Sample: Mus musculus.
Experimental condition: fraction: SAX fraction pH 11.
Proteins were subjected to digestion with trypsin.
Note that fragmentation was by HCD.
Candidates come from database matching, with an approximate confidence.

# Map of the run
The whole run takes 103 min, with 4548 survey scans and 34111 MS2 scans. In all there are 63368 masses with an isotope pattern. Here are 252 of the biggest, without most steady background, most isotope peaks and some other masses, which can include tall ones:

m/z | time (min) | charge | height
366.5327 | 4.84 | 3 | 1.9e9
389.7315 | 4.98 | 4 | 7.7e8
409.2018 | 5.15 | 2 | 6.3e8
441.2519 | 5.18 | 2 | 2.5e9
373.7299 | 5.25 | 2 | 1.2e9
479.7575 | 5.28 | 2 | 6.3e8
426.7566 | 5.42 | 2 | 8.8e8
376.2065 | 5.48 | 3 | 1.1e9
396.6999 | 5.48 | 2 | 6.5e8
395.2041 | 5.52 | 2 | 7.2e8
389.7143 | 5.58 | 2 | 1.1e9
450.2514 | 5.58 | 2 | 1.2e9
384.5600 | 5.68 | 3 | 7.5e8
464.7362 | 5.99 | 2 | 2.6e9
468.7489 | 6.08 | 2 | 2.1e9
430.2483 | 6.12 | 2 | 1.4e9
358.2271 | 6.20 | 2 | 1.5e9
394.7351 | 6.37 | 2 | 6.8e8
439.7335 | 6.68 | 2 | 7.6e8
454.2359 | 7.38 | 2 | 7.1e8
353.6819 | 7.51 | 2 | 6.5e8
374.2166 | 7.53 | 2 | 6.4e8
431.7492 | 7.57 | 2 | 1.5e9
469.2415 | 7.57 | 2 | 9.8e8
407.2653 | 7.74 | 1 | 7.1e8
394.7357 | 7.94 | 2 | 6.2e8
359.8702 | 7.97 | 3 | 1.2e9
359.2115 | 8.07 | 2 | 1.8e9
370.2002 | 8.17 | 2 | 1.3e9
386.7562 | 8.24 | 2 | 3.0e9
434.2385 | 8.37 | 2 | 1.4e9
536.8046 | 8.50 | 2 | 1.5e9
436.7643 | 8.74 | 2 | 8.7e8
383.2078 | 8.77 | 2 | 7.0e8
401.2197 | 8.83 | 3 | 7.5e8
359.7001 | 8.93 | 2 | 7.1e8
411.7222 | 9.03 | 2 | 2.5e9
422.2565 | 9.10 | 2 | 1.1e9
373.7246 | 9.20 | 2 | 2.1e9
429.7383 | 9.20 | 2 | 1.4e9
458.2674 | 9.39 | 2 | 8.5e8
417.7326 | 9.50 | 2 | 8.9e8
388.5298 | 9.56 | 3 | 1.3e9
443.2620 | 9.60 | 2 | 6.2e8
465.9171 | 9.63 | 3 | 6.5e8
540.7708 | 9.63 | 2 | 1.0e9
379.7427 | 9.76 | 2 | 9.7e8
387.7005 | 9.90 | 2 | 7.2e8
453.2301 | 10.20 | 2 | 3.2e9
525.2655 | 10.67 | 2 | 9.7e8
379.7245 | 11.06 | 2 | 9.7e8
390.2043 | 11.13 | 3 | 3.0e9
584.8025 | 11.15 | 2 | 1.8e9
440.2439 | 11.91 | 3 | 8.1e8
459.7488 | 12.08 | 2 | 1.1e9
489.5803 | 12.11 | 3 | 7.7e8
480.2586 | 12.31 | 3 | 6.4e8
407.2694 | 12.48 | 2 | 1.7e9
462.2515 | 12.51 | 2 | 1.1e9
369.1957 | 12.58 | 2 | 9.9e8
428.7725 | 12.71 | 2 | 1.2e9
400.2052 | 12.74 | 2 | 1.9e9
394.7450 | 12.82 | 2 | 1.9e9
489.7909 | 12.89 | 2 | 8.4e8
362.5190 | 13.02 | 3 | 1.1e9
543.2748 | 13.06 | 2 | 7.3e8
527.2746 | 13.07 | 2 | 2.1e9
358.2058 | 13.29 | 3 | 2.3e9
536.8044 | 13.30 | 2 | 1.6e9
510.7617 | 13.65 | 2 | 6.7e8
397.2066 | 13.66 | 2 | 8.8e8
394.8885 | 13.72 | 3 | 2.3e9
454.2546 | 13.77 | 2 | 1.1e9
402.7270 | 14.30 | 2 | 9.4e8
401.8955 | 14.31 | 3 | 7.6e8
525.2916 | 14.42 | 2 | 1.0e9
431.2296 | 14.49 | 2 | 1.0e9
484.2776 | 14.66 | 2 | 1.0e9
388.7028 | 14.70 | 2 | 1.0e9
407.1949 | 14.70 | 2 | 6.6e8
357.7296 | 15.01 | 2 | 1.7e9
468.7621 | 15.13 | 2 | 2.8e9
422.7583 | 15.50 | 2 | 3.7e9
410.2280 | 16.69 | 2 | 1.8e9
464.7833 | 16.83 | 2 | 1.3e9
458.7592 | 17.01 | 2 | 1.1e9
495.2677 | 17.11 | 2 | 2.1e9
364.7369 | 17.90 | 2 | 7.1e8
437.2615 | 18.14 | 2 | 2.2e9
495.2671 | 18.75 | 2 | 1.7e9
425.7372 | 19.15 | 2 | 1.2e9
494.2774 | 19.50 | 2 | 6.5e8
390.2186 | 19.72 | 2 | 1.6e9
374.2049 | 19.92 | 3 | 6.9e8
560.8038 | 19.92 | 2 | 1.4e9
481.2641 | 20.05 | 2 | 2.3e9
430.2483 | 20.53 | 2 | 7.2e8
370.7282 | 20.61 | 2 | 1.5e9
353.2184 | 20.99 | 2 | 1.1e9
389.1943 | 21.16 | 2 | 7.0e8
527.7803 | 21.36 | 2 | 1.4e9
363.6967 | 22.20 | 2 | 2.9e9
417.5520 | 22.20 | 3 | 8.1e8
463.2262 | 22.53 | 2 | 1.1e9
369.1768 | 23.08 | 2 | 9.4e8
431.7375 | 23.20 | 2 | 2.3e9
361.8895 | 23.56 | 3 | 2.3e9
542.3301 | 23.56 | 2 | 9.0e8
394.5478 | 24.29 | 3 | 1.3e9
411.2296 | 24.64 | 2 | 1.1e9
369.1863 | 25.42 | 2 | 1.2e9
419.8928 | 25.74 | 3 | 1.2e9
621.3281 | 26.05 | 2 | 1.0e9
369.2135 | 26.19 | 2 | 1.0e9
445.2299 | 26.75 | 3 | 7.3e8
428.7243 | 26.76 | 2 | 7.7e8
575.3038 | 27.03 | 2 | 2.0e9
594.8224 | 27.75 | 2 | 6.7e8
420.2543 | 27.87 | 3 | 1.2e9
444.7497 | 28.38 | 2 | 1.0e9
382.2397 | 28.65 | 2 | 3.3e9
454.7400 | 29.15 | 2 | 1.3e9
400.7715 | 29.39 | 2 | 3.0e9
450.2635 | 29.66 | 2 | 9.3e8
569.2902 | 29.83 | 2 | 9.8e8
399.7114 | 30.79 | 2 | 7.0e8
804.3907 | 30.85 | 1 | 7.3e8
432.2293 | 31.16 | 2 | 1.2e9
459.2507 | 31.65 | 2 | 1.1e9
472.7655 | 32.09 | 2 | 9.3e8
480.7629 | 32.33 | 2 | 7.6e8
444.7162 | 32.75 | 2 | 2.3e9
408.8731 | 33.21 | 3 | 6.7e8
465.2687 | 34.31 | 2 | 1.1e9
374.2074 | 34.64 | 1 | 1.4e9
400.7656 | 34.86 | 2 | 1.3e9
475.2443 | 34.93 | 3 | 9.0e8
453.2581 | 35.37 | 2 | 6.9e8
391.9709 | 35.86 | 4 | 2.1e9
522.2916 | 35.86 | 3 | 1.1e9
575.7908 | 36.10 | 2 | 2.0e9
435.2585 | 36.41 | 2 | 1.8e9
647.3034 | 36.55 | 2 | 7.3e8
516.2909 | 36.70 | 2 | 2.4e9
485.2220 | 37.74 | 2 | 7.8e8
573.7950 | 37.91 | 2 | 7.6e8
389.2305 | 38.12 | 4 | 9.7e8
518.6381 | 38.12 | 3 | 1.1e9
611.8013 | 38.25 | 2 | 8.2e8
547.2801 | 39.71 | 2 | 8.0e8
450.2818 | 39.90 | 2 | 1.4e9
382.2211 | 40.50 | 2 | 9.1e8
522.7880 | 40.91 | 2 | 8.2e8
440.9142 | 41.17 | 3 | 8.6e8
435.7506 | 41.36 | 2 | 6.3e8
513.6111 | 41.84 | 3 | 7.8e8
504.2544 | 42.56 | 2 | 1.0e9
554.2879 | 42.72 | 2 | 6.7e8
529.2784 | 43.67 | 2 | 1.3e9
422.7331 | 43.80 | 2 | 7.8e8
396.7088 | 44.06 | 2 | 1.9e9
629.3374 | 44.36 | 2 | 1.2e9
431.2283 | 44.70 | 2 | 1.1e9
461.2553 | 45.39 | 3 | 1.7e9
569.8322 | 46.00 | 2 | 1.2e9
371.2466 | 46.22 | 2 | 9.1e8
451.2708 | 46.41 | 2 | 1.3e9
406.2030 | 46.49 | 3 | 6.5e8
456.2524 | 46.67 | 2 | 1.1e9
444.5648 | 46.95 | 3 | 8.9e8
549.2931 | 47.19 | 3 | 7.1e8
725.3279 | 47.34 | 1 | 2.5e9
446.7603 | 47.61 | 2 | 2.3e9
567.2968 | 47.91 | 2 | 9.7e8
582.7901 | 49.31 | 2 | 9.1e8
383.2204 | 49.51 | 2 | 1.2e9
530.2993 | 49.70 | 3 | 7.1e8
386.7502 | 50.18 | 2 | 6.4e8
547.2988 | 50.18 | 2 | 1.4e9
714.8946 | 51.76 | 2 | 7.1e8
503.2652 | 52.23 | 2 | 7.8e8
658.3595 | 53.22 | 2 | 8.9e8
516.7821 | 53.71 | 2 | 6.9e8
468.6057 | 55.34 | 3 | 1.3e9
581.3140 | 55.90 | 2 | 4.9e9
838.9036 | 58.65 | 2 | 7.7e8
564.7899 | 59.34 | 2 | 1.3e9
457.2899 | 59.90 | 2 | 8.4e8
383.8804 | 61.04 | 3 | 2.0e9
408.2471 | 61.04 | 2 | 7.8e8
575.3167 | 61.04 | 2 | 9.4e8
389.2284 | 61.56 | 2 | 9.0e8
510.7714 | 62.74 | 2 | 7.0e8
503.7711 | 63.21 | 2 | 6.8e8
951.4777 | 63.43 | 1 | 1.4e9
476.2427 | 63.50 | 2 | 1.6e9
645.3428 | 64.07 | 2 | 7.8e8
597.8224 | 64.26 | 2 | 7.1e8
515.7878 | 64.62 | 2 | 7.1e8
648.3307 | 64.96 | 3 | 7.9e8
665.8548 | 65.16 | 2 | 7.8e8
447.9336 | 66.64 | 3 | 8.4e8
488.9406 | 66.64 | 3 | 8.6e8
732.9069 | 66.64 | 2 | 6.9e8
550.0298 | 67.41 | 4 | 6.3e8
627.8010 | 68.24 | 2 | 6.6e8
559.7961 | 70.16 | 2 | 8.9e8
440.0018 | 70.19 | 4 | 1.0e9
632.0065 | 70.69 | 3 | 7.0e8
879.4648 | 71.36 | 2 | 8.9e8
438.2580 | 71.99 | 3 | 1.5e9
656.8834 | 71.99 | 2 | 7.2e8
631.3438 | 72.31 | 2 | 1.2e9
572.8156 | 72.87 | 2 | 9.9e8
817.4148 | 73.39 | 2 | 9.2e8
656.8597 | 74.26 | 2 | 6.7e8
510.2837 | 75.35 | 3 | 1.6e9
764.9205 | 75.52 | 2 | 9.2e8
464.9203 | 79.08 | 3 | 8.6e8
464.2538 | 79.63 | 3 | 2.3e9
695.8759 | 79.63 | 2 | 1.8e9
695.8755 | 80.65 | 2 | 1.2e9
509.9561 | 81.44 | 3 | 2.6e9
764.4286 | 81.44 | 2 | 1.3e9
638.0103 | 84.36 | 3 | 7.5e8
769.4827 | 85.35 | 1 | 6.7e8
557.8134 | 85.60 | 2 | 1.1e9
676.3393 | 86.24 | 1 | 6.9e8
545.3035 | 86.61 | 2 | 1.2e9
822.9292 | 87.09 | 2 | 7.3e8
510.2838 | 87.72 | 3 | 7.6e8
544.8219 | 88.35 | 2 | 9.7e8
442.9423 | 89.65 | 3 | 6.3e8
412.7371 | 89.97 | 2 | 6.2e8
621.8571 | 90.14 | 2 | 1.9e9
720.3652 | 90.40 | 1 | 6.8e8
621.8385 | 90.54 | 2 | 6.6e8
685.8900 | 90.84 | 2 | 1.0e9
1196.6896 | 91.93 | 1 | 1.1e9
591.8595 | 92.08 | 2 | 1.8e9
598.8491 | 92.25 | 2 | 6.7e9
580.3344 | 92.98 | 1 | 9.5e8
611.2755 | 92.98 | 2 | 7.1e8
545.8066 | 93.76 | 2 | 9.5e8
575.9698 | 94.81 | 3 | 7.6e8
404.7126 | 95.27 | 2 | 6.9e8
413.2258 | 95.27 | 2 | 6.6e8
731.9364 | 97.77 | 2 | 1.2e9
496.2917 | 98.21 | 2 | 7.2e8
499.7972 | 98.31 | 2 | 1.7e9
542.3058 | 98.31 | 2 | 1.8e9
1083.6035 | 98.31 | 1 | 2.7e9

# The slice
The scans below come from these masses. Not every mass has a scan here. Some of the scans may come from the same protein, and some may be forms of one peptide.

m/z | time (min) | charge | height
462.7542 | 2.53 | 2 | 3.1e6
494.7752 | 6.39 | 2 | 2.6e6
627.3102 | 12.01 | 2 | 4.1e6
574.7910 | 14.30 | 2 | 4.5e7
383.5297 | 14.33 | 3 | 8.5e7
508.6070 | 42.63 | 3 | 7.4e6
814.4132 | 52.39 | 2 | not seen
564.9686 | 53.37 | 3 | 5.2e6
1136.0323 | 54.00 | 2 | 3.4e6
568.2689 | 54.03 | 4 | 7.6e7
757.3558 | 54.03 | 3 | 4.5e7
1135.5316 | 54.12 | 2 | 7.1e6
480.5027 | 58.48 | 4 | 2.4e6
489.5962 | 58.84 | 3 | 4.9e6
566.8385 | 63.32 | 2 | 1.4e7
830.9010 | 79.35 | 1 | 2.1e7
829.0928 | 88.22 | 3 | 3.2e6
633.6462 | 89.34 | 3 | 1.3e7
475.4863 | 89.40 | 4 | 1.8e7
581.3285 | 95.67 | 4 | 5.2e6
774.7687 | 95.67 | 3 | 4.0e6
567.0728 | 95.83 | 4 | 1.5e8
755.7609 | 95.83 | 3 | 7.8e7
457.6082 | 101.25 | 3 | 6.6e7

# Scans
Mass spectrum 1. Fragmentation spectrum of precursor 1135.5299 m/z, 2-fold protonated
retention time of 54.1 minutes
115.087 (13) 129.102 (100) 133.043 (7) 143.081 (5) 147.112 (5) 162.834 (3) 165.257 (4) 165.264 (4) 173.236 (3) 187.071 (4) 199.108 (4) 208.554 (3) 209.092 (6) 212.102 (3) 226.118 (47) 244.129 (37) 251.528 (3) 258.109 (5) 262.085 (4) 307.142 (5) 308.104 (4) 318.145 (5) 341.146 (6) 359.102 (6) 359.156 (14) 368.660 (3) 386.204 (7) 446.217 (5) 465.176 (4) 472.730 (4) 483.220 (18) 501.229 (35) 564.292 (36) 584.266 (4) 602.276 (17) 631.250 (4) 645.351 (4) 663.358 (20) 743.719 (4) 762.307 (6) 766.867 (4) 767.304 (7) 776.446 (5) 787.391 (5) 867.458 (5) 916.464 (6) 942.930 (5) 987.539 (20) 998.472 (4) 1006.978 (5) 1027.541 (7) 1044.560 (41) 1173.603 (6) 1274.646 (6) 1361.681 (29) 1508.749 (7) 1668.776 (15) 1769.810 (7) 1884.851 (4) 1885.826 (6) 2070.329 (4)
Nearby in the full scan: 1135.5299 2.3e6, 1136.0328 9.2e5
Candidate: AADKDTC(cam)FSTEGPNLVTRC(cam)K (99%)
Peak assignments:
115.087 → a2
129.102 → y1-H2O
133.043 → immonium C(cam)
143.081 → b2
147.112 → y1
187.071 → int AD
212.102 → int PN
244.129 → int DK
258.109 → b3
262.085 → int TC(cam)
307.142 → y2
308.104 → int C(cam)F
359.156 → int DKD
386.204 → b4
446.217 → y3-NH3
483.220 → b5-H2O
501.229 → b5
564.292 → y4
584.266 → b6-H2O
602.276 → b6
645.351 → y5-H2O
663.358 → y5
762.307 → b7
776.446 → y6
942.930 → y16²⁺
987.539 → y8
998.472 → y17-NH3²⁺
1006.978 → y17²⁺
1027.541 → y9-NH3
1044.560 → y9
1173.603 → y10
1274.646 → y11
1361.681 → y12
1508.749 → y13
1668.776 → y14
1884.851 → y16

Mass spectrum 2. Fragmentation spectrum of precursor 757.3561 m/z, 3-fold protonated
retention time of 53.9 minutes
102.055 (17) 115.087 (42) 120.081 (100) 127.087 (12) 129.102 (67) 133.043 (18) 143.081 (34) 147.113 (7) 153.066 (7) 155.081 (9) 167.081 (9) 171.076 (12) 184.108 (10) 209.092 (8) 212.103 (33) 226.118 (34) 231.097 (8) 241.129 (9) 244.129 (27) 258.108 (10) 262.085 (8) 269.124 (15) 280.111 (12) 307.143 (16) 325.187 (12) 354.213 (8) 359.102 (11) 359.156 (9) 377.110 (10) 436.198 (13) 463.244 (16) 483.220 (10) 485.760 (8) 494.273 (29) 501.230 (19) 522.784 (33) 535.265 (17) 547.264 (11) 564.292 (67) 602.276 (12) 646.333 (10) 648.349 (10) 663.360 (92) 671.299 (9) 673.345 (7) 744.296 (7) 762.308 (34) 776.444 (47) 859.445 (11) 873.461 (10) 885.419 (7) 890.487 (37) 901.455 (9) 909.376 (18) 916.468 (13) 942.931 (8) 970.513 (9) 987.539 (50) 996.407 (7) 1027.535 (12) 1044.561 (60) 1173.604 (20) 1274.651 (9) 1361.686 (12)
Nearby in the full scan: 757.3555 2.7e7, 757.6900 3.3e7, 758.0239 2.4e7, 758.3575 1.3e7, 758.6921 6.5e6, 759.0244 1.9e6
The same neutral mass as scan 1, at another charge and at about the same time. Recurring here: that scan's y5, y6, y8, y9, y10, y11, y12 and y16²⁺.
Candidate: AADKDTC(cam)FSTEGPNLVTRC(cam)K (99%)
Peak assignments:
102.055 → immonium E
115.087 → a2
120.081 → immonium F
127.087 → int GP-CO
129.102 → y1-H2O
133.043 → immonium C(cam)
143.081 → b2
147.113 → y1
155.081 → int GP
184.108 → int PN-CO
212.103 → int PN
231.097 → int TE
244.129 → int DK
258.108 → b3
262.085 → int TC(cam)
269.124 → int GPN
307.143 → y2
325.187 → int PNL
359.102 → int DTC(cam)-H2O
359.156 → int DKD
377.110 → int DTC(cam)
463.244 → y3
483.220 → b5-H2O
485.760 → y8-NH3²⁺
494.273 → y8²⁺
501.230 → b5
522.784 → y9²⁺
547.264 → y4-NH3
564.292 → y4
602.276 → b6
646.333 → y5-NH3
663.360 → y5
744.296 → b7-H2O
762.308 → b7
776.444 → y6
873.461 → y7-NH3
885.419 → y15²⁺
890.487 → y7
909.376 → b8
942.931 → y16²⁺
970.513 → y8-NH3
987.539 → y8
996.407 → b9
1027.535 → y9-NH3
1044.561 → y9
1173.604 → y10
1274.651 → y11
1361.686 → y12

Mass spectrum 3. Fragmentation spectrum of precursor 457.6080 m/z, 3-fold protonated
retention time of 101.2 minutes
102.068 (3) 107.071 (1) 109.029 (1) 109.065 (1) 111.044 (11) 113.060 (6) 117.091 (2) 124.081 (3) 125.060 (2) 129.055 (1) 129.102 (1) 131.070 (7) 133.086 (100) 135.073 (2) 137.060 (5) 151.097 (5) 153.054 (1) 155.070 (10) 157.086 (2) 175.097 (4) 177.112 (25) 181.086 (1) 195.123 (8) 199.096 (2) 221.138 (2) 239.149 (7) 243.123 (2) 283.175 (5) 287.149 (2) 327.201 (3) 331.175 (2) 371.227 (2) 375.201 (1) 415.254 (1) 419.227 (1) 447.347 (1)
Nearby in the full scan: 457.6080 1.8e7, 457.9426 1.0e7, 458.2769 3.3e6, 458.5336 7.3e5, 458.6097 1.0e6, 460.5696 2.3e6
Candidate: unknown

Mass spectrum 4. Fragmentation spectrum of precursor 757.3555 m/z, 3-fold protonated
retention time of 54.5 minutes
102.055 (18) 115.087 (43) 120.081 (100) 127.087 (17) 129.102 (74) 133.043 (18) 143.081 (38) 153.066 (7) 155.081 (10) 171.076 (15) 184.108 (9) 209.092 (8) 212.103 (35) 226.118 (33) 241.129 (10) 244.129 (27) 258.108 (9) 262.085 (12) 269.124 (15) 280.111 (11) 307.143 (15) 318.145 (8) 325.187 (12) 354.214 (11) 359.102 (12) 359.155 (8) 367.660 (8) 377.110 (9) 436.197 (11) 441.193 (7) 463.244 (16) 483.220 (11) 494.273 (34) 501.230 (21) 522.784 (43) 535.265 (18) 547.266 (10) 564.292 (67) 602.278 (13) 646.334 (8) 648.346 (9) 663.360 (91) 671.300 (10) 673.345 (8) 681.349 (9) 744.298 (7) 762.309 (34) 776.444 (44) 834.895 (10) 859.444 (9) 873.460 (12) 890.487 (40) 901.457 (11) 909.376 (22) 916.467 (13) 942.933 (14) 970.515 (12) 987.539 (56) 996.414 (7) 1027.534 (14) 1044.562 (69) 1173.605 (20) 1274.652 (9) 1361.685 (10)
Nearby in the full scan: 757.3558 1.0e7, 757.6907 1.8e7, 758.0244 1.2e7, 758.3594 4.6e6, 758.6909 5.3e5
Same neutral mass as scan 1, at another charge and at about the same time. The peaks in common include that scan's y5, y6, y8, y9, y10, y11, y12 and y16²⁺.
Candidate: AADKDTC(cam)FSTEGPNLVTRC(cam)K (99%)
Peak assignments:
102.055 → immonium E
115.087 → a2
120.081 → immonium F
127.087 → int GP-CO
129.102 → y1-H2O
133.043 → immonium C(cam)
143.081 → b2
155.081 → int GP
184.108 → int PN-CO
212.103 → int PN
244.129 → int DK
258.108 → b3
262.085 → int TC(cam)
269.124 → int GPN
307.143 → y2
325.187 → int PNL
359.102 → int DTC(cam)-H2O
359.155 → int DKD
377.110 → int DTC(cam)
463.244 → y3
483.220 → b5-H2O
494.273 → y8²⁺
501.230 → b5
522.784 → y9²⁺
547.266 → y4-NH3
564.292 → y4
602.278 → b6
646.334 → y5-NH3
663.360 → y5
681.349 → y12²⁺
744.298 → b7-H2O
762.309 → b7
776.444 → y6
834.895 → y14²⁺
873.460 → y7-NH3
890.487 → y7
909.376 → b8
942.933 → y16²⁺
970.515 → y8-NH3
987.539 → y8
996.414 → b9
1027.534 → y9-NH3
1044.562 → y9
1173.605 → y10
1274.652 → y11
1361.685 → y12

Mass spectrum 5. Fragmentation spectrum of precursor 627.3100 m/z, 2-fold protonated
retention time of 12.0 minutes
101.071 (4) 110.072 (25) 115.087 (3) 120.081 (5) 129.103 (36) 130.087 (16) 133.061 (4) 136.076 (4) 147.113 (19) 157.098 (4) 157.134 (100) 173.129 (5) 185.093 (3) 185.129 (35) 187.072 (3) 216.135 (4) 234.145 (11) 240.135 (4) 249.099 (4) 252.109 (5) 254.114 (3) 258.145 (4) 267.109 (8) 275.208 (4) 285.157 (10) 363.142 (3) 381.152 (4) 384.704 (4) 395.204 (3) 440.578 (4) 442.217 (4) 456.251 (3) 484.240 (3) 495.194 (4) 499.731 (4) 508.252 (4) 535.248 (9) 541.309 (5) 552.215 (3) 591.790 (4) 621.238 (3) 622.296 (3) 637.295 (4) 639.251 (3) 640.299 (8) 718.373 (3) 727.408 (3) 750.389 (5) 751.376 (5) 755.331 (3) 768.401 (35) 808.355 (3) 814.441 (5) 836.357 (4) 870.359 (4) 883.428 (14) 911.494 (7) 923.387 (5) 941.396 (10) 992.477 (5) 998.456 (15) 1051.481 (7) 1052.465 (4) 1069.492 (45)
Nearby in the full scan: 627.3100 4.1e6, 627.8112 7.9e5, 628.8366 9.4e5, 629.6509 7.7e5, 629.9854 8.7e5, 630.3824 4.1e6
Candidate: AIADDQRSYSK (99%)
Peak assignments:
101.071 → immonium Q
129.103 → y1-H2O
130.087 → y1-NH3
136.076 → immonium Y
147.113 → y1
157.134 → a2
185.129 → b2
187.072 → int AD
216.135 → y2-H2O
234.145 → y2
384.704 → y6²⁺
442.217 → y7²⁺
484.240 → y4
499.731 → y8²⁺
535.248 → y9²⁺
591.790 → y10²⁺
750.389 → y6-H2O
751.376 → y6-NH3
768.401 → y6
883.428 → y7
998.456 → y8
1051.481 → y9-H2O
1052.465 → y9-NH3
1069.492 → y9

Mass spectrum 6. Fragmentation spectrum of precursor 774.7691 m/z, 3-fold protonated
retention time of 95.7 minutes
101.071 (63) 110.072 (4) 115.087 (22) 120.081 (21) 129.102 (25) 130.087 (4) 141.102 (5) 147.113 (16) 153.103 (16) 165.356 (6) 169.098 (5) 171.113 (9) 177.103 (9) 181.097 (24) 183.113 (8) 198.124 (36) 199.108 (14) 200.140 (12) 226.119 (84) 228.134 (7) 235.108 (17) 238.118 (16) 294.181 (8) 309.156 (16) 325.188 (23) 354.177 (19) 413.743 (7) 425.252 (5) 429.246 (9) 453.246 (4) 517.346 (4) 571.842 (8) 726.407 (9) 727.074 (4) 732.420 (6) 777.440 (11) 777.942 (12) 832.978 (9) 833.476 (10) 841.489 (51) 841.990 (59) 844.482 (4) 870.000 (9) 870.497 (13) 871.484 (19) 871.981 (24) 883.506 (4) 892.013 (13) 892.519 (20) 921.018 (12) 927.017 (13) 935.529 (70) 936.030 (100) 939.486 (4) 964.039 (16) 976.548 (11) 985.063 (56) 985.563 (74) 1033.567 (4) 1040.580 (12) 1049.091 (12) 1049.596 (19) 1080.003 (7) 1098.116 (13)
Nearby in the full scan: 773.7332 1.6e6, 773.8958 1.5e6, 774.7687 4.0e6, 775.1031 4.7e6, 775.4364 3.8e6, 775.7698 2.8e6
Candidate: no confident match

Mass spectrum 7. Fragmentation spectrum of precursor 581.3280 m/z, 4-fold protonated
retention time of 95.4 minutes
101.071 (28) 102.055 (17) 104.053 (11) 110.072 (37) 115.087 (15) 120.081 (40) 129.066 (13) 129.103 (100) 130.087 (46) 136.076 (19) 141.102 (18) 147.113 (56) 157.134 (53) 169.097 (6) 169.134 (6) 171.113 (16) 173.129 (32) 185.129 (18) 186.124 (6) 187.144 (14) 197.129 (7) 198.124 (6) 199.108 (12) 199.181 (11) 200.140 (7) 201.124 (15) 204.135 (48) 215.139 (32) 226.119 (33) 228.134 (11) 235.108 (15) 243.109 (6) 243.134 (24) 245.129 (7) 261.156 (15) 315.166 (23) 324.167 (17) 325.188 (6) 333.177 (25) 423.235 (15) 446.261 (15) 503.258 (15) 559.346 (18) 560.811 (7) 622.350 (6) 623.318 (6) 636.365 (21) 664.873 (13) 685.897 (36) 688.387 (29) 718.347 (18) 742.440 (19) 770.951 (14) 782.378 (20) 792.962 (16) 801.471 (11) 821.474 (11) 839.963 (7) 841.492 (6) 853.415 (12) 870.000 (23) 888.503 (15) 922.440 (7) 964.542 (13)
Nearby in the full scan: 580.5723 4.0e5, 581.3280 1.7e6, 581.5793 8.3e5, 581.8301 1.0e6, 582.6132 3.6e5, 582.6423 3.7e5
Candidate: (cam)-APQVSTPTLVEAARNLGRVGTK (30%) or anything else (70%)
Peak assignments:
101.071 → a1
102.055 → immonium E
129.066 → b1
129.103 → y1-H2O
130.087 → y1-NH3
147.113 → y1
198.124 → a2
226.119 → b2
315.166 → int QVS
325.188 → int PQV
623.318 → b6-H2O
636.365 → y12²⁺
685.897 → y13²⁺
742.440 → y14²⁺
792.962 → y15²⁺
841.492 → y16²⁺

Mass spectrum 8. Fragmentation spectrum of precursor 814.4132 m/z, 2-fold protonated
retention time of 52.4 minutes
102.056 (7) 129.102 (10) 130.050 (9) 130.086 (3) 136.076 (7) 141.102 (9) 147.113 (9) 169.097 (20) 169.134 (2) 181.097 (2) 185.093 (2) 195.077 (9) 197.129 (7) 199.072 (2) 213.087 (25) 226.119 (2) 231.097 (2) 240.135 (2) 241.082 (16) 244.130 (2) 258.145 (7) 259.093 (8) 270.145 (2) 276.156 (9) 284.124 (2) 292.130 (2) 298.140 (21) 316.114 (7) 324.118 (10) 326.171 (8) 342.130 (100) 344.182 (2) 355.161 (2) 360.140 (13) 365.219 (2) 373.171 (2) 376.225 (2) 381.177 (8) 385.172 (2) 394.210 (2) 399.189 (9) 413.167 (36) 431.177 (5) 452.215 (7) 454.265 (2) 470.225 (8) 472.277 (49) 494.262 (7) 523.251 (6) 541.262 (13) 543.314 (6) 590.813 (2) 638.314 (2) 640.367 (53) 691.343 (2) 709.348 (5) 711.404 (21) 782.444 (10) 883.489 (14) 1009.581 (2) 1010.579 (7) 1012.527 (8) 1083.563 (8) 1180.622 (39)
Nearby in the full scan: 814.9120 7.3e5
Candidate: none found

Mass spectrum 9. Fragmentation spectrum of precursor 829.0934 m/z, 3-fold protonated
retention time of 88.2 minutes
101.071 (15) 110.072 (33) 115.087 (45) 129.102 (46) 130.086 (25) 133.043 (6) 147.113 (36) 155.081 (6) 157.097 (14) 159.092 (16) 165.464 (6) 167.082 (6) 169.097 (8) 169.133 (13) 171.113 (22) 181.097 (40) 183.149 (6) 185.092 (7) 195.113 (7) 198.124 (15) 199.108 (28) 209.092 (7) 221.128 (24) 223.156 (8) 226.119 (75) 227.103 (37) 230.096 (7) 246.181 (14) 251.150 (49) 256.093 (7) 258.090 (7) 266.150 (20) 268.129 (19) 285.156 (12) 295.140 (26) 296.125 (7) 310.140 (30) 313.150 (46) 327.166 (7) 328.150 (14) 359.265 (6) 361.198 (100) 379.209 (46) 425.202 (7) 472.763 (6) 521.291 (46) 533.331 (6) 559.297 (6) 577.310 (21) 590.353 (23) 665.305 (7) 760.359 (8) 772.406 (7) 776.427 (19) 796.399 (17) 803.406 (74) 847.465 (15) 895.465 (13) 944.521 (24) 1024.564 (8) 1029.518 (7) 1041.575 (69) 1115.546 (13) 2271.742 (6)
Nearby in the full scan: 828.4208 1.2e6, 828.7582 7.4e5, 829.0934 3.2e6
Candidate: HLQPTPEPQSPTEPPAWGSSIVK at M+2 (99%)
Peak assignments:
101.071 → immonium Q
110.072 → immonium H
129.102 → y1-H2O
130.086 → y1-NH3
147.113 → y1
157.097 → int SP-CO
159.092 → immonium W
167.082 → int SP-H2O
169.097 → int PA
171.113 → int PT-CO
181.097 → int PT-H2O
185.092 → int SP
195.113 → int PP
198.124 → int QP-CO
199.108 → int PT
209.092 → int PE-H2O
223.156 → a2
226.119 → int QP
227.103 → int PE
246.181 → y2
251.150 → b2
266.150 → int PPA
295.140 → int PQS-H2O
310.140 → int TPE-H2O
313.150 → int PQS
327.166 → int QPT
328.150 → int TPE
359.265 → y3
361.198 → b3-H2O
379.209 → b3
425.202 → int PTPE
472.763 → y9²⁺
521.291 → y10²⁺
533.331 → y5
559.297 → b5-H2O
577.310 → b5
590.353 → y6
776.427 → y7
803.406 → b7
847.465 → y8
944.521 → y9
1041.575 → y10
1115.546 → b10

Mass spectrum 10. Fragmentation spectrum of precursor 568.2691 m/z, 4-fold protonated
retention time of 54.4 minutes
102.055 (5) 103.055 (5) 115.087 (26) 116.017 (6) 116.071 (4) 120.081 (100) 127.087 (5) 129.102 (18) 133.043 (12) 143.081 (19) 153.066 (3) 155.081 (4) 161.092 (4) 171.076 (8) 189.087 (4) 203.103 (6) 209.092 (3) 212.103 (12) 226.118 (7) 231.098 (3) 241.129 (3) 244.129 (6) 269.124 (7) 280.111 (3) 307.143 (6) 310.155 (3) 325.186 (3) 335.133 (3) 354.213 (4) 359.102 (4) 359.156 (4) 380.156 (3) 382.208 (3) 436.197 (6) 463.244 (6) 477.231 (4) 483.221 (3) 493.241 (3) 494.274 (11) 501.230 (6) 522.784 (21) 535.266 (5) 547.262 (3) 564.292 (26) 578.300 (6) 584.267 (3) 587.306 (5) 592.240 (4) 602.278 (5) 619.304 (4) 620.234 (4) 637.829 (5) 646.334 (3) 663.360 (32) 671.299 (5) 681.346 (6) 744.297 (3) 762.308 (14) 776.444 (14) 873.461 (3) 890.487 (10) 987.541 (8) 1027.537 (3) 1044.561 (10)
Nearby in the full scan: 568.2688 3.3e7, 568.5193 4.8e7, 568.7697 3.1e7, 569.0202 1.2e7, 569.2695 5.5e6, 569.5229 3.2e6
The same neutral mass as scan 2, at another charge and at about the same time. Shared peaks include that scan's y4, y5, y6, y7, y8, y8²⁺, y9 and y9²⁺.
Candidate: AADKDTC(cam)FSTEGPNLVTRC(cam)K (99%)
Peak assignments:
102.055 → immonium E
115.087 → a2
120.081 → immonium F
127.087 → int GP-CO
129.102 → y1-H2O
133.043 → immonium C(cam)
143.081 → b2
155.081 → int GP
161.092 → int ST-CO
171.076 → int ST-H2O
189.087 → int ST
203.103 → int TE-CO
212.103 → int PN
231.098 → int TE
244.129 → int DK
269.124 → int GPN
307.143 → y2
325.186 → int PNL
359.156 → int DKD
382.208 → int GPNL
463.244 → y3
483.221 → b5-H2O
494.274 → y8²⁺
501.230 → b5
522.784 → y9²⁺
547.262 → y4-NH3
564.292 → y4
578.300 → y10-H2O²⁺
584.267 → b6-H2O
587.306 → y10²⁺
602.278 → b6
637.829 → y11²⁺
646.334 → y5-NH3
663.360 → y5
681.346 → y12²⁺
744.297 → b7-H2O
762.308 → b7
776.444 → y6
873.461 → y7-NH3
890.487 → y7
987.541 → y8
1027.537 → y9-NH3
1044.561 → y9

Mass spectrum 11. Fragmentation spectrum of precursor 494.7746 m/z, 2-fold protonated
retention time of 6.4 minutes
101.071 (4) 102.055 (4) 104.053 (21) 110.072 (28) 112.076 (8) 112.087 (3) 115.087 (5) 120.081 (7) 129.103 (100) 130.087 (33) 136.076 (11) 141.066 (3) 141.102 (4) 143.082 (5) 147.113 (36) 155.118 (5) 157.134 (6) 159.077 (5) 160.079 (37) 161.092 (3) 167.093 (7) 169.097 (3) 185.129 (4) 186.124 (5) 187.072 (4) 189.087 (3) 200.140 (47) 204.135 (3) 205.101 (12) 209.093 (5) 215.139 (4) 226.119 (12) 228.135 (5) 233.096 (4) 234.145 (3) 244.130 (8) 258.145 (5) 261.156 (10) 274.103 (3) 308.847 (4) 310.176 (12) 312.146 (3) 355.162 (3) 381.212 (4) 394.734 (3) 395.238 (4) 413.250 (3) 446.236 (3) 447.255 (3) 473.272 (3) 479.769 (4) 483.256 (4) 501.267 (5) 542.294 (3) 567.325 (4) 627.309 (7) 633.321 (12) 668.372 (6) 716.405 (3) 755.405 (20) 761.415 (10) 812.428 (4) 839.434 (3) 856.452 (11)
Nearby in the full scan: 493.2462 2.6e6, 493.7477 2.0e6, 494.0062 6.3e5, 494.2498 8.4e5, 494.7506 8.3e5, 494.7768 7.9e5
Candidate: (cam)-GLKGESVNK (70%) or anything else (30%)
Peak assignments:
102.055 → immonium E
129.103 → y1-H2O
130.087 → y1-NH3
147.113 → y1
200.140 → a2
228.135 → b2
244.130 → y2-NH3
261.156 → y2
274.103 → int GES
381.212 → y7²⁺
395.238 → b4-H2O
413.250 → b4
447.255 → y4
542.294 → b5
633.321 → y6
761.415 → y7

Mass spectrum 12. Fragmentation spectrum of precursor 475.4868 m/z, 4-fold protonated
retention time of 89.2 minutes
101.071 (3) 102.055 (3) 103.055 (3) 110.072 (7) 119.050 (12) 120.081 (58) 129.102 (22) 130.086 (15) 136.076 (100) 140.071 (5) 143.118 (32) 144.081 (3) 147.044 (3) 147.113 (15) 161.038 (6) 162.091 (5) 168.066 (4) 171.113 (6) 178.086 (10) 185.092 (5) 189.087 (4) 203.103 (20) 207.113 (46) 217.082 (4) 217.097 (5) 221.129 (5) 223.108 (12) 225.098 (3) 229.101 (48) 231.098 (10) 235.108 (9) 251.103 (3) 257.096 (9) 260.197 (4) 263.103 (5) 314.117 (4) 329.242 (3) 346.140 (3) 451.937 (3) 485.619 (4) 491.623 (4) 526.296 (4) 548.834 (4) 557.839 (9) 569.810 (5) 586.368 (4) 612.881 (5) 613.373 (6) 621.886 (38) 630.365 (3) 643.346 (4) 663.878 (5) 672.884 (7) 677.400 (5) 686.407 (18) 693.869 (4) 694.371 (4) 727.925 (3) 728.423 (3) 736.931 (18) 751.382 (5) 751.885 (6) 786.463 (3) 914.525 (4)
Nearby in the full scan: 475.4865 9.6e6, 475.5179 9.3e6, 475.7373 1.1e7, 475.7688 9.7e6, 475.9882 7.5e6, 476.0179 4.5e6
Candidate: YSFDTFSHQRPC(cam)LLK (99%)
Peak assignments:
101.071 → immonium Q
110.072 → immonium H
120.081 → immonium F
129.102 → y1-H2O
130.086 → y1-NH3
136.076 → immonium Y
147.113 → y1
223.108 → a2
251.103 → b2
260.197 → y2
526.296 → y8²⁺
569.810 → y9²⁺
630.365 → y5
643.346 → y10²⁺
693.869 → y11²⁺
694.371 → y11²⁺ M+1
751.382 → y12²⁺
751.885 → y12²⁺ M+1
786.463 → y6
914.525 → y7

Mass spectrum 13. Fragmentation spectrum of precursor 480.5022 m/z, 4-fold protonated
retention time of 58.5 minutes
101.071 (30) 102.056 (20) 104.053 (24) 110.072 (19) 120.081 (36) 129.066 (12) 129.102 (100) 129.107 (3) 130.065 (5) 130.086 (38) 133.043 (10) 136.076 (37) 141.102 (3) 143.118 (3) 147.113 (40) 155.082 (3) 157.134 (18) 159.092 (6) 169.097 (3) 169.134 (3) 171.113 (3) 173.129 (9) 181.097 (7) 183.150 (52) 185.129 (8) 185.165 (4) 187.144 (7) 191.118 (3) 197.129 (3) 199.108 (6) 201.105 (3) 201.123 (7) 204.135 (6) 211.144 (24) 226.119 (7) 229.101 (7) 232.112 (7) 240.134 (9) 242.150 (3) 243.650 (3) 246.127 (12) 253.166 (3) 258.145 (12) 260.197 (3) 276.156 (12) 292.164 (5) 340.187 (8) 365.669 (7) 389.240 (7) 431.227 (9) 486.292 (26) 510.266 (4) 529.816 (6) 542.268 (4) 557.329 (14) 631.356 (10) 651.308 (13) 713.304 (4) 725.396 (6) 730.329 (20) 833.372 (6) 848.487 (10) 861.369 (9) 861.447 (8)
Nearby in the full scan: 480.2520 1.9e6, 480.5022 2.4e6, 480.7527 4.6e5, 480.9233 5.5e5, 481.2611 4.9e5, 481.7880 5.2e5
Candidate: C(cam)IRNEGMPIYKAPLEK (99%)
Peak assignments:
102.056 → immonium E
104.053 → immonium M
129.102 → y1-H2O
130.086 → y1-NH3
133.043 → a1
136.076 → immonium Y
147.113 → y1
243.650 → y4²⁺
246.127 → a2
258.145 → y2-H2O
276.156 → y2
340.187 → int PLE
365.669 → b6²⁺
389.240 → y3
486.292 → y4
529.816 → y9²⁺
557.329 → y5
713.304 → b6-NH3
730.329 → b6
833.372 → a7
848.487 → y7
861.369 → b7

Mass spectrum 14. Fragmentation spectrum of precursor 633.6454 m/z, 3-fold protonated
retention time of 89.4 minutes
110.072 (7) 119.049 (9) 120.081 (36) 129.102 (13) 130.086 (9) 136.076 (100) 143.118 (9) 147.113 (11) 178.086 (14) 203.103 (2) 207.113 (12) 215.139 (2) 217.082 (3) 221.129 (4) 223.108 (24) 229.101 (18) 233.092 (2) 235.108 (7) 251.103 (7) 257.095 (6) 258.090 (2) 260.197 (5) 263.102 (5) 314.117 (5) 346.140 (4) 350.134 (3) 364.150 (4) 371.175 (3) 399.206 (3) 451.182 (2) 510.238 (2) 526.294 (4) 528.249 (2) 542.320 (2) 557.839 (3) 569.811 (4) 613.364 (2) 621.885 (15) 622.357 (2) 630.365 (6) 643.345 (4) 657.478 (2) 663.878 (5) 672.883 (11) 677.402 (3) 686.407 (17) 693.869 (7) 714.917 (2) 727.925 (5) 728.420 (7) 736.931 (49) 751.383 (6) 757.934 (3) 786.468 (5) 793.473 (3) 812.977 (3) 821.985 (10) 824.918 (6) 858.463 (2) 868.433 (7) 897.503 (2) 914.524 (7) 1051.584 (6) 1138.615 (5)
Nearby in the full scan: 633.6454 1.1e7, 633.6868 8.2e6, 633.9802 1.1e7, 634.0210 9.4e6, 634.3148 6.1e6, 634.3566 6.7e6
The same neutral mass as scan 12, in a different charge state and at about the same time. Shared peaks include scan 12's y5, y6, y7, y8²⁺, y9²⁺, y10²⁺, y11²⁺ and y12²⁺.
Candidate: YSFDTFSHQRPC(cam)LLK (99%)
Peak assignments:
110.072 → immonium H
120.081 → immonium F
129.102 → y1-H2O
130.086 → y1-NH3
136.076 → immonium Y
147.113 → y1
207.113 → int SF-CO
217.082 → int DT
223.108 → a2
233.092 → b2-H2O
235.108 → int SF
251.103 → b2
258.090 → int PC(cam)
260.197 → y2
263.102 → int FD
346.140 → int FDT-H2O
350.134 → int SFD
364.150 → int FDT
371.175 → int PC(cam)L
451.182 → int SFDT
526.294 → y8²⁺
569.811 → y9²⁺
630.365 → y5
643.345 → y10²⁺
693.869 → y11²⁺
751.383 → y12²⁺
786.468 → y6
824.918 → y13²⁺
868.433 → y14²⁺
897.503 → y7-NH3
914.524 → y7
1051.584 → y8
1138.615 → y9

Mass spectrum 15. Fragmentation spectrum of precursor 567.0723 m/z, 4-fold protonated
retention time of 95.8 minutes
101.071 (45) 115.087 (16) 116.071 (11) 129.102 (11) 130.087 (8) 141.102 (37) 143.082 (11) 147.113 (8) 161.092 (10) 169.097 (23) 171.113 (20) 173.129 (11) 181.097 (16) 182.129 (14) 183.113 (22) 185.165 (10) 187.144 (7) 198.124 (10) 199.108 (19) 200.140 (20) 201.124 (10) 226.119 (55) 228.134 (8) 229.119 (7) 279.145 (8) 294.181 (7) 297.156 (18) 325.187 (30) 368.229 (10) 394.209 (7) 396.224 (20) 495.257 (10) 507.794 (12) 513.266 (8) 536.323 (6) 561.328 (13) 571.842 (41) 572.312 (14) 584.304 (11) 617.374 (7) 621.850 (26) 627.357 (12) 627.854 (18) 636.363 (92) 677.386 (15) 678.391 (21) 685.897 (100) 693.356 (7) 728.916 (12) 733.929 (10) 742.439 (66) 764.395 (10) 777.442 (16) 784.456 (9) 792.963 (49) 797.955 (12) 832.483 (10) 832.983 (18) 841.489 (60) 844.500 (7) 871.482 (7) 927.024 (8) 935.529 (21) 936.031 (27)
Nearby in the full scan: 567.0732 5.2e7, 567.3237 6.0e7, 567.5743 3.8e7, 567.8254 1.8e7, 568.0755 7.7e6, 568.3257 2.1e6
Candidate: APQVSTPTLVEAARNLGRVGTK (99%)
Peak assignments:
101.071 → immonium Q
115.087 → int AA-CO
116.071 → y2-NH3²⁺
129.102 → y1-H2O
130.087 → y1-NH3
141.102 → a2
143.082 → int AA
147.113 → y1
169.097 → b2
171.113 → int LG
181.097 → int TP-H2O
198.124 → int PQ-CO
199.108 → int TP
200.140 → int QV-CO
201.124 → int VE-CO
226.119 → int PQ
228.134 → int QV
229.119 → int VE
279.145 → b3-H2O
297.156 → b3
325.187 → int PQV
368.229 → a4
396.224 → b4
513.266 → int PQVST
536.323 → y10²⁺
561.328 → y16³⁺
571.842 → y11²⁺
584.304 → b6
617.374 → y6
627.357 → y12-H2O²⁺
627.854 → y12-NH3²⁺
636.363 → y12²⁺
677.386 → y13-NH3²⁺
685.897 → y13²⁺
733.929 → y14-NH3²⁺
742.439 → y14²⁺
764.395 → b8-H2O
784.456 → y15-NH3²⁺
792.963 → y15²⁺
832.483 → y16-H2O²⁺
832.983 → y16-NH3²⁺
841.489 → y16²⁺
844.500 → y8
927.024 → y18-NH3²⁺
935.529 → y18²⁺
936.031 → y18²⁺ M+1

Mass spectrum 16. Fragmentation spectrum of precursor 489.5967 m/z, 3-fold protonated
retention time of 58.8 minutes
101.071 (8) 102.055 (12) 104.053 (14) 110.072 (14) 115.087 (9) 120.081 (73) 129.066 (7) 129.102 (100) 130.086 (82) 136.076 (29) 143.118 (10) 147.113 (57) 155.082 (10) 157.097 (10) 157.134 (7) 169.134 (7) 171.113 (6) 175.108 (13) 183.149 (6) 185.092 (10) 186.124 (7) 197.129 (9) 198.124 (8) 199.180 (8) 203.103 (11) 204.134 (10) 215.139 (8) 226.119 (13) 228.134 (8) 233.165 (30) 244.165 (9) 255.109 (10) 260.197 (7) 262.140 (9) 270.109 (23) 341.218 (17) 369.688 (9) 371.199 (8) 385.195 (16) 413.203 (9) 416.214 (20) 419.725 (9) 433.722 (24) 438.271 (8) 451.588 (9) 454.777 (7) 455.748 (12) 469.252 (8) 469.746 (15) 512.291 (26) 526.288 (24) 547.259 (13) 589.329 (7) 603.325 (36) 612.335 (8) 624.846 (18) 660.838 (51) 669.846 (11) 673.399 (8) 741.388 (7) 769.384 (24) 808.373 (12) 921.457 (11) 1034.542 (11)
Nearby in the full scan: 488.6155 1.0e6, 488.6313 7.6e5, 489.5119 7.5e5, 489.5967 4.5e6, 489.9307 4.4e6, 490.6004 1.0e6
Candidate: DRFYRSILPGDK (99%)
Peak assignments:
120.081 → immonium F
129.102 → y1-H2O
130.086 → y1-NH3
136.076 → immonium Y
147.113 → y1
155.082 → int PG
255.109 → b2-NH3
262.140 → y2
270.109 → int PGD
369.688 → b5²⁺
413.203 → b6²⁺
416.214 → y4
469.746 → b7²⁺
526.288 → b8²⁺
603.325 → b10²⁺
660.838 → b11²⁺
808.373 → b6-NH3
921.457 → b7-NH3
1034.542 → b8-NH3

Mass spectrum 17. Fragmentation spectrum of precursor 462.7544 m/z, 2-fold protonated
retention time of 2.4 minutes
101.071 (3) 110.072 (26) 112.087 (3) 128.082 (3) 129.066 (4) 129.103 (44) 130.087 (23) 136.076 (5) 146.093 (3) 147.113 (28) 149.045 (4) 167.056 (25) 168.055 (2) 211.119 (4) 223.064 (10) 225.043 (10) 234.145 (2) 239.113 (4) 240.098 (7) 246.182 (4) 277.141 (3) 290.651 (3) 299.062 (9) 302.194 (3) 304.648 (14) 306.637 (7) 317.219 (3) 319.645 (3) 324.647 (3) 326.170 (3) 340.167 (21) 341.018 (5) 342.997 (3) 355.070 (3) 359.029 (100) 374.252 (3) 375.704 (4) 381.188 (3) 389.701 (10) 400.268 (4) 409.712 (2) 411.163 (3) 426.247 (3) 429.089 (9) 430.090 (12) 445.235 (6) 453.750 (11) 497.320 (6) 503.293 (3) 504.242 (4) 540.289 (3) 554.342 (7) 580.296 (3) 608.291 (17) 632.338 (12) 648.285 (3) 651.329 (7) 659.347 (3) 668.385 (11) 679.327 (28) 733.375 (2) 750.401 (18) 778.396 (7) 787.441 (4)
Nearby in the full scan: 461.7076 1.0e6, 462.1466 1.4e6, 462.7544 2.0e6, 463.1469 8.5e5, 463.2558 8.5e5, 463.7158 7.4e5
Candidate: HRNAEAVK (90%)
Peak assignments:
110.072 → immonium H
112.087 → immonium R-NH3
129.103 → y1-H2O
130.087 → y1-NH3
147.113 → y1
246.182 → y2
277.141 → b2-NH3
304.648 → b5²⁺
317.219 → y3
340.167 → b6²⁺
381.188 → b7-NH3²⁺
389.701 → b7²⁺
453.750 → precursor-H2O²⁺
580.296 → a5
608.291 → b5
651.329 → a6
679.327 → b6
750.401 → a7
778.396 → b7
787.441 → y7
Likely co-fragmented peptide: QQNGPPRK [z=2] - y3 400.268, y4 497.320, y5 554.342, y6 668.385

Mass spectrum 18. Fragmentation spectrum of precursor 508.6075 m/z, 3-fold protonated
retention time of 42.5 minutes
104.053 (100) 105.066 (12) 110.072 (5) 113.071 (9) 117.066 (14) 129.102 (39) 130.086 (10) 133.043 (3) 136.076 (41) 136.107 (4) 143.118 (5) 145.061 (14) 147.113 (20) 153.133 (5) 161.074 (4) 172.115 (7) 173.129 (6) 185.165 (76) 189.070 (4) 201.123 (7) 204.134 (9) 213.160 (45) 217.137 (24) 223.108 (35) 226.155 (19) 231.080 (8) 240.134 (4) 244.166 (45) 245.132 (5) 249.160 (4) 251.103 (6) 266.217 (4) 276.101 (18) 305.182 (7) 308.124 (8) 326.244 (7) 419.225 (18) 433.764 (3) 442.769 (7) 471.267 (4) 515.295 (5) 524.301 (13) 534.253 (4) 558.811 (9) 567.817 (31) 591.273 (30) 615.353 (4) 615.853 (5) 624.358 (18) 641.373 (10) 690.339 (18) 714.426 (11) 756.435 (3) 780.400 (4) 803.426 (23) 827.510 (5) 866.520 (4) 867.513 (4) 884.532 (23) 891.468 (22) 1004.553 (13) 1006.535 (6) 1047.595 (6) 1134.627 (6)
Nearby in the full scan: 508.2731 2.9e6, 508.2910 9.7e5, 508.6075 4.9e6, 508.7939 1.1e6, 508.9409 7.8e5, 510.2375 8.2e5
Candidate: unknown

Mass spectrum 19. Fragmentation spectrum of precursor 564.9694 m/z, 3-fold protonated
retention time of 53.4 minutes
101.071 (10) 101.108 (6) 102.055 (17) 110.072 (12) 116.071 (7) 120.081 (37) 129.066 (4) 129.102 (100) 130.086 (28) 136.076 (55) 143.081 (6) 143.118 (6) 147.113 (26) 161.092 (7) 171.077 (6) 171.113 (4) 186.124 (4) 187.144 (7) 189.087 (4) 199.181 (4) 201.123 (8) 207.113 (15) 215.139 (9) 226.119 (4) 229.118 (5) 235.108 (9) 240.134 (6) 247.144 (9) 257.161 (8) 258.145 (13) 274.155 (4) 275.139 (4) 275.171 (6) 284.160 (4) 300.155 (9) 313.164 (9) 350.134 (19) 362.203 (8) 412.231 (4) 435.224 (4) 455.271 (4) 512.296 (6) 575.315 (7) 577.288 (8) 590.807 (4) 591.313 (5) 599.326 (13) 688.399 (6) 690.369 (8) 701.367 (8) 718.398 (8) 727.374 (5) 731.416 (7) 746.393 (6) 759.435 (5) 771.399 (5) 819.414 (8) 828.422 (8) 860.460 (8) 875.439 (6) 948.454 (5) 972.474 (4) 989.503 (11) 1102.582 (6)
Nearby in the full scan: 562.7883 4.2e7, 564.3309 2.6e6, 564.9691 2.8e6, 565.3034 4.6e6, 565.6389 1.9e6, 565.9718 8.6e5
Candidate: KYADLLEESRNVQK (99%)
Peak assignments:
101.071 → immonium Q
101.108 → a1
102.055 → immonium E
129.102 → y1-H2O
130.086 → y1-NH3
136.076 → immonium Y
147.113 → y1
257.161 → y2-H2O
258.145 → y2-NH3
274.155 → b2-H2O
275.139 → b2-NH3
275.171 → y2
300.155 → int ADL
350.134 → int YAD
591.313 → b5
599.326 → y10-H2O²⁺
701.367 → y12²⁺
731.416 → y6
860.460 → y7
972.474 → y8-NH3
989.503 → y8
1102.582 → y9

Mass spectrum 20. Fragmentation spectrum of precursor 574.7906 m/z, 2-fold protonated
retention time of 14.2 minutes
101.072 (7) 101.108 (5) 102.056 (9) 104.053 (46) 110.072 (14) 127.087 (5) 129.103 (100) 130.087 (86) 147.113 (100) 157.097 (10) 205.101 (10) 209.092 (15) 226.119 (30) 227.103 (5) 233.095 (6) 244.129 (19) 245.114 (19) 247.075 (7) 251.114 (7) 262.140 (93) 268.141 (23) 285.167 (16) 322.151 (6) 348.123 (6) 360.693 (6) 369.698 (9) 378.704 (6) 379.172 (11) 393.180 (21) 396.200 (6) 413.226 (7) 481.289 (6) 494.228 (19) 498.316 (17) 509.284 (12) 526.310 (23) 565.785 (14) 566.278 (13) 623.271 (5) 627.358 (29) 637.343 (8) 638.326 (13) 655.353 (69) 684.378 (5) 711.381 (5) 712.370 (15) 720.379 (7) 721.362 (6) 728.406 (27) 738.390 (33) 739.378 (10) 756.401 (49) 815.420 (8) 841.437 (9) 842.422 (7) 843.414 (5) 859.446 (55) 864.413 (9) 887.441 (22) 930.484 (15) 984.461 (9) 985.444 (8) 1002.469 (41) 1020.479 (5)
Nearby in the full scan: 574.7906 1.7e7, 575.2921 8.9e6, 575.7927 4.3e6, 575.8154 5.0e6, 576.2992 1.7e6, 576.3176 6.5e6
Candidate: QRAGLETMDK (99%)
Peak assignments:
101.072 → a1
101.108 → immonium K
102.056 → immonium E
104.053 → immonium M
129.103 → y1-H2O
130.087 → y1-NH3
147.113 → y1
205.101 → int TM-CO
233.095 → int TM
244.129 → y2-H2O
245.114 → y2-NH3
247.075 → int MD
262.140 → y2
268.141 → b2-NH3
285.167 → b2
348.123 → int TMD
369.698 → b7-H2O²⁺
378.704 → b7²⁺
393.180 → y3
396.200 → b4-NH3
413.226 → b4
494.228 → y4
498.316 → a5
509.284 → b5-NH3
526.310 → b5
565.785 → precursor-H2O²⁺
566.278 → precursor-NH3²⁺
623.271 → y5
627.358 → a6
637.343 → b6-H2O
638.326 → b6-NH3
655.353 → b6
728.406 → a7
738.390 → b7-H2O
739.378 → b7-NH3
756.401 → b7
859.446 → a8
864.413 → y8
887.441 → b8
984.461 → b9-H2O
985.444 → b9-NH3
1002.469 → b9

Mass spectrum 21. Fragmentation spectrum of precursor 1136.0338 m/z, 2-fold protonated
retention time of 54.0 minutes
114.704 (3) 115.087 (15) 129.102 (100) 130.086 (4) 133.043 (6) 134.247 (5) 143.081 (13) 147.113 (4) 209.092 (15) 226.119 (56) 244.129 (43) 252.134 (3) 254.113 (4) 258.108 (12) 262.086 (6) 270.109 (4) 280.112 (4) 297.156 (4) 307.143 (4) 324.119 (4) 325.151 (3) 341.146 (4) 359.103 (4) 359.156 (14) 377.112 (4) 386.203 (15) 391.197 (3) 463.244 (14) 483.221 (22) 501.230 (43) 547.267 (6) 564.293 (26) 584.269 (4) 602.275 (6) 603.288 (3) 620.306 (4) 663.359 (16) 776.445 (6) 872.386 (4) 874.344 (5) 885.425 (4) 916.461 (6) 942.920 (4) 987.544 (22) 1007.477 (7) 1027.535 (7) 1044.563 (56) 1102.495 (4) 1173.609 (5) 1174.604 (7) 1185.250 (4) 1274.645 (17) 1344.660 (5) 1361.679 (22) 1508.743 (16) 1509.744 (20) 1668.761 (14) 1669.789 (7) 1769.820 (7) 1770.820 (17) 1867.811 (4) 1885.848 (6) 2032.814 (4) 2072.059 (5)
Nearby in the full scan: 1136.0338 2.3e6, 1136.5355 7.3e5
Candidate: AADKDTC(cam)FSTEGPNLVTRC(cam)K at M+1 (99%)
Peak assignments:
115.087 → a2
129.102 → y1-H2O
130.086 → y1-NH3
133.043 → immonium C(cam)
143.081 → b2
147.113 → y1
244.129 → int DK
258.108 → b3
262.086 → int TC(cam)
307.143 → y2
359.103 → int DTC(cam)-H2O
359.156 → int DKD
377.112 → int DTC(cam)
386.203 → b4
463.244 → y3
483.221 → b5-H2O
501.230 → b5
547.267 → y4-NH3
564.293 → y4
584.269 → b6-H2O
602.275 → b6
663.359 → y5
776.445 → y6
885.425 → y15²⁺
942.920 → y16²⁺
987.544 → y8
1027.535 → y9-NH3
1044.563 → y9
1173.609 → y10
1174.604 → y10 M+1
1274.645 → y11
1344.660 → y12-NH3
1361.679 → y12
1508.743 → y13
1509.744 → y13 M+1
1668.761 → y14
1769.820 → y15
1770.820 → y15 M+1
1867.811 → y16-NH3

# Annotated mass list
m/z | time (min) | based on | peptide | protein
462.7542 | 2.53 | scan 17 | HRNAEAVK | Ap3d1
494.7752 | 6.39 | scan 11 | (cam)-GLKGESVNK (uncertain) | Aldh3a2, if the peptide is right
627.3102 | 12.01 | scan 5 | AIADDQRSYSK | Ube4b
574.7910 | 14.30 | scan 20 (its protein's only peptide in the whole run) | QRAGLETMDK | Faah (rests on one peptide)
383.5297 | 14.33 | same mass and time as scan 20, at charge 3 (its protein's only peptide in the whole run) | QRAGLETMDK | Faah (rests on one peptide)
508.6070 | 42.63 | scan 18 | unlabelled | -
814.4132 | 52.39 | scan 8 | unlabelled | -
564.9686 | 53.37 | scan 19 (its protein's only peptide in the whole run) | KYADLLEESRNVQK | Txlng (rests on one peptide)
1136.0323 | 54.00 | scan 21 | AADKDTC(cam)FSTEGPNLVTRC(cam)K at M+1 | Alb
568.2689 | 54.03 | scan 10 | AADKDTC(cam)FSTEGPNLVTRC(cam)K | Alb
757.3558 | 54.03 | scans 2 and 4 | AADKDTC(cam)FSTEGPNLVTRC(cam)K | Alb
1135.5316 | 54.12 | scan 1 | AADKDTC(cam)FSTEGPNLVTRC(cam)K | Alb
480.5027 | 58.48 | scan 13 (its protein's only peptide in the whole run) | C(cam)IRNEGMPIYKAPLEK | Dnaja4 (rests on one peptide)
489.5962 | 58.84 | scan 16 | DRFYRSILPGDK | Pak1
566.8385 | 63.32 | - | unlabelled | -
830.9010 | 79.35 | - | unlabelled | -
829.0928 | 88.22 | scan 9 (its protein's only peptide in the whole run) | HLQPTPEPQSPTEPPAWGSSIVK at M+2 | Dennd4c (rests on one peptide)
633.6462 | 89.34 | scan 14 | YSFDTFSHQRPC(cam)LLK | Aldh3a2
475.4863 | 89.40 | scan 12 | YSFDTFSHQRPC(cam)LLK | Aldh3a2
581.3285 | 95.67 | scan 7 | (cam)-APQVSTPTLVEAARNLGRVGTK (only a guess) | Alb, if the peptide is right
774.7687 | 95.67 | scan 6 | unlabelled | -
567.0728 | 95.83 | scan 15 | APQVSTPTLVEAARNLGRVGTK | Alb
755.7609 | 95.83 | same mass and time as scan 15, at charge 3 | APQVSTPTLVEAARNLGRVGTK | Alb
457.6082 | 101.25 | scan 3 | unlabelled | -

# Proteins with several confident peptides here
- Scans 1, 2, 4, 10, 15 and 21: 2 peptides of Albumin (Alb, P07724). These scans cover residues 439-460 and 585-604 of its 608 residues. Scan 7 may belong here too.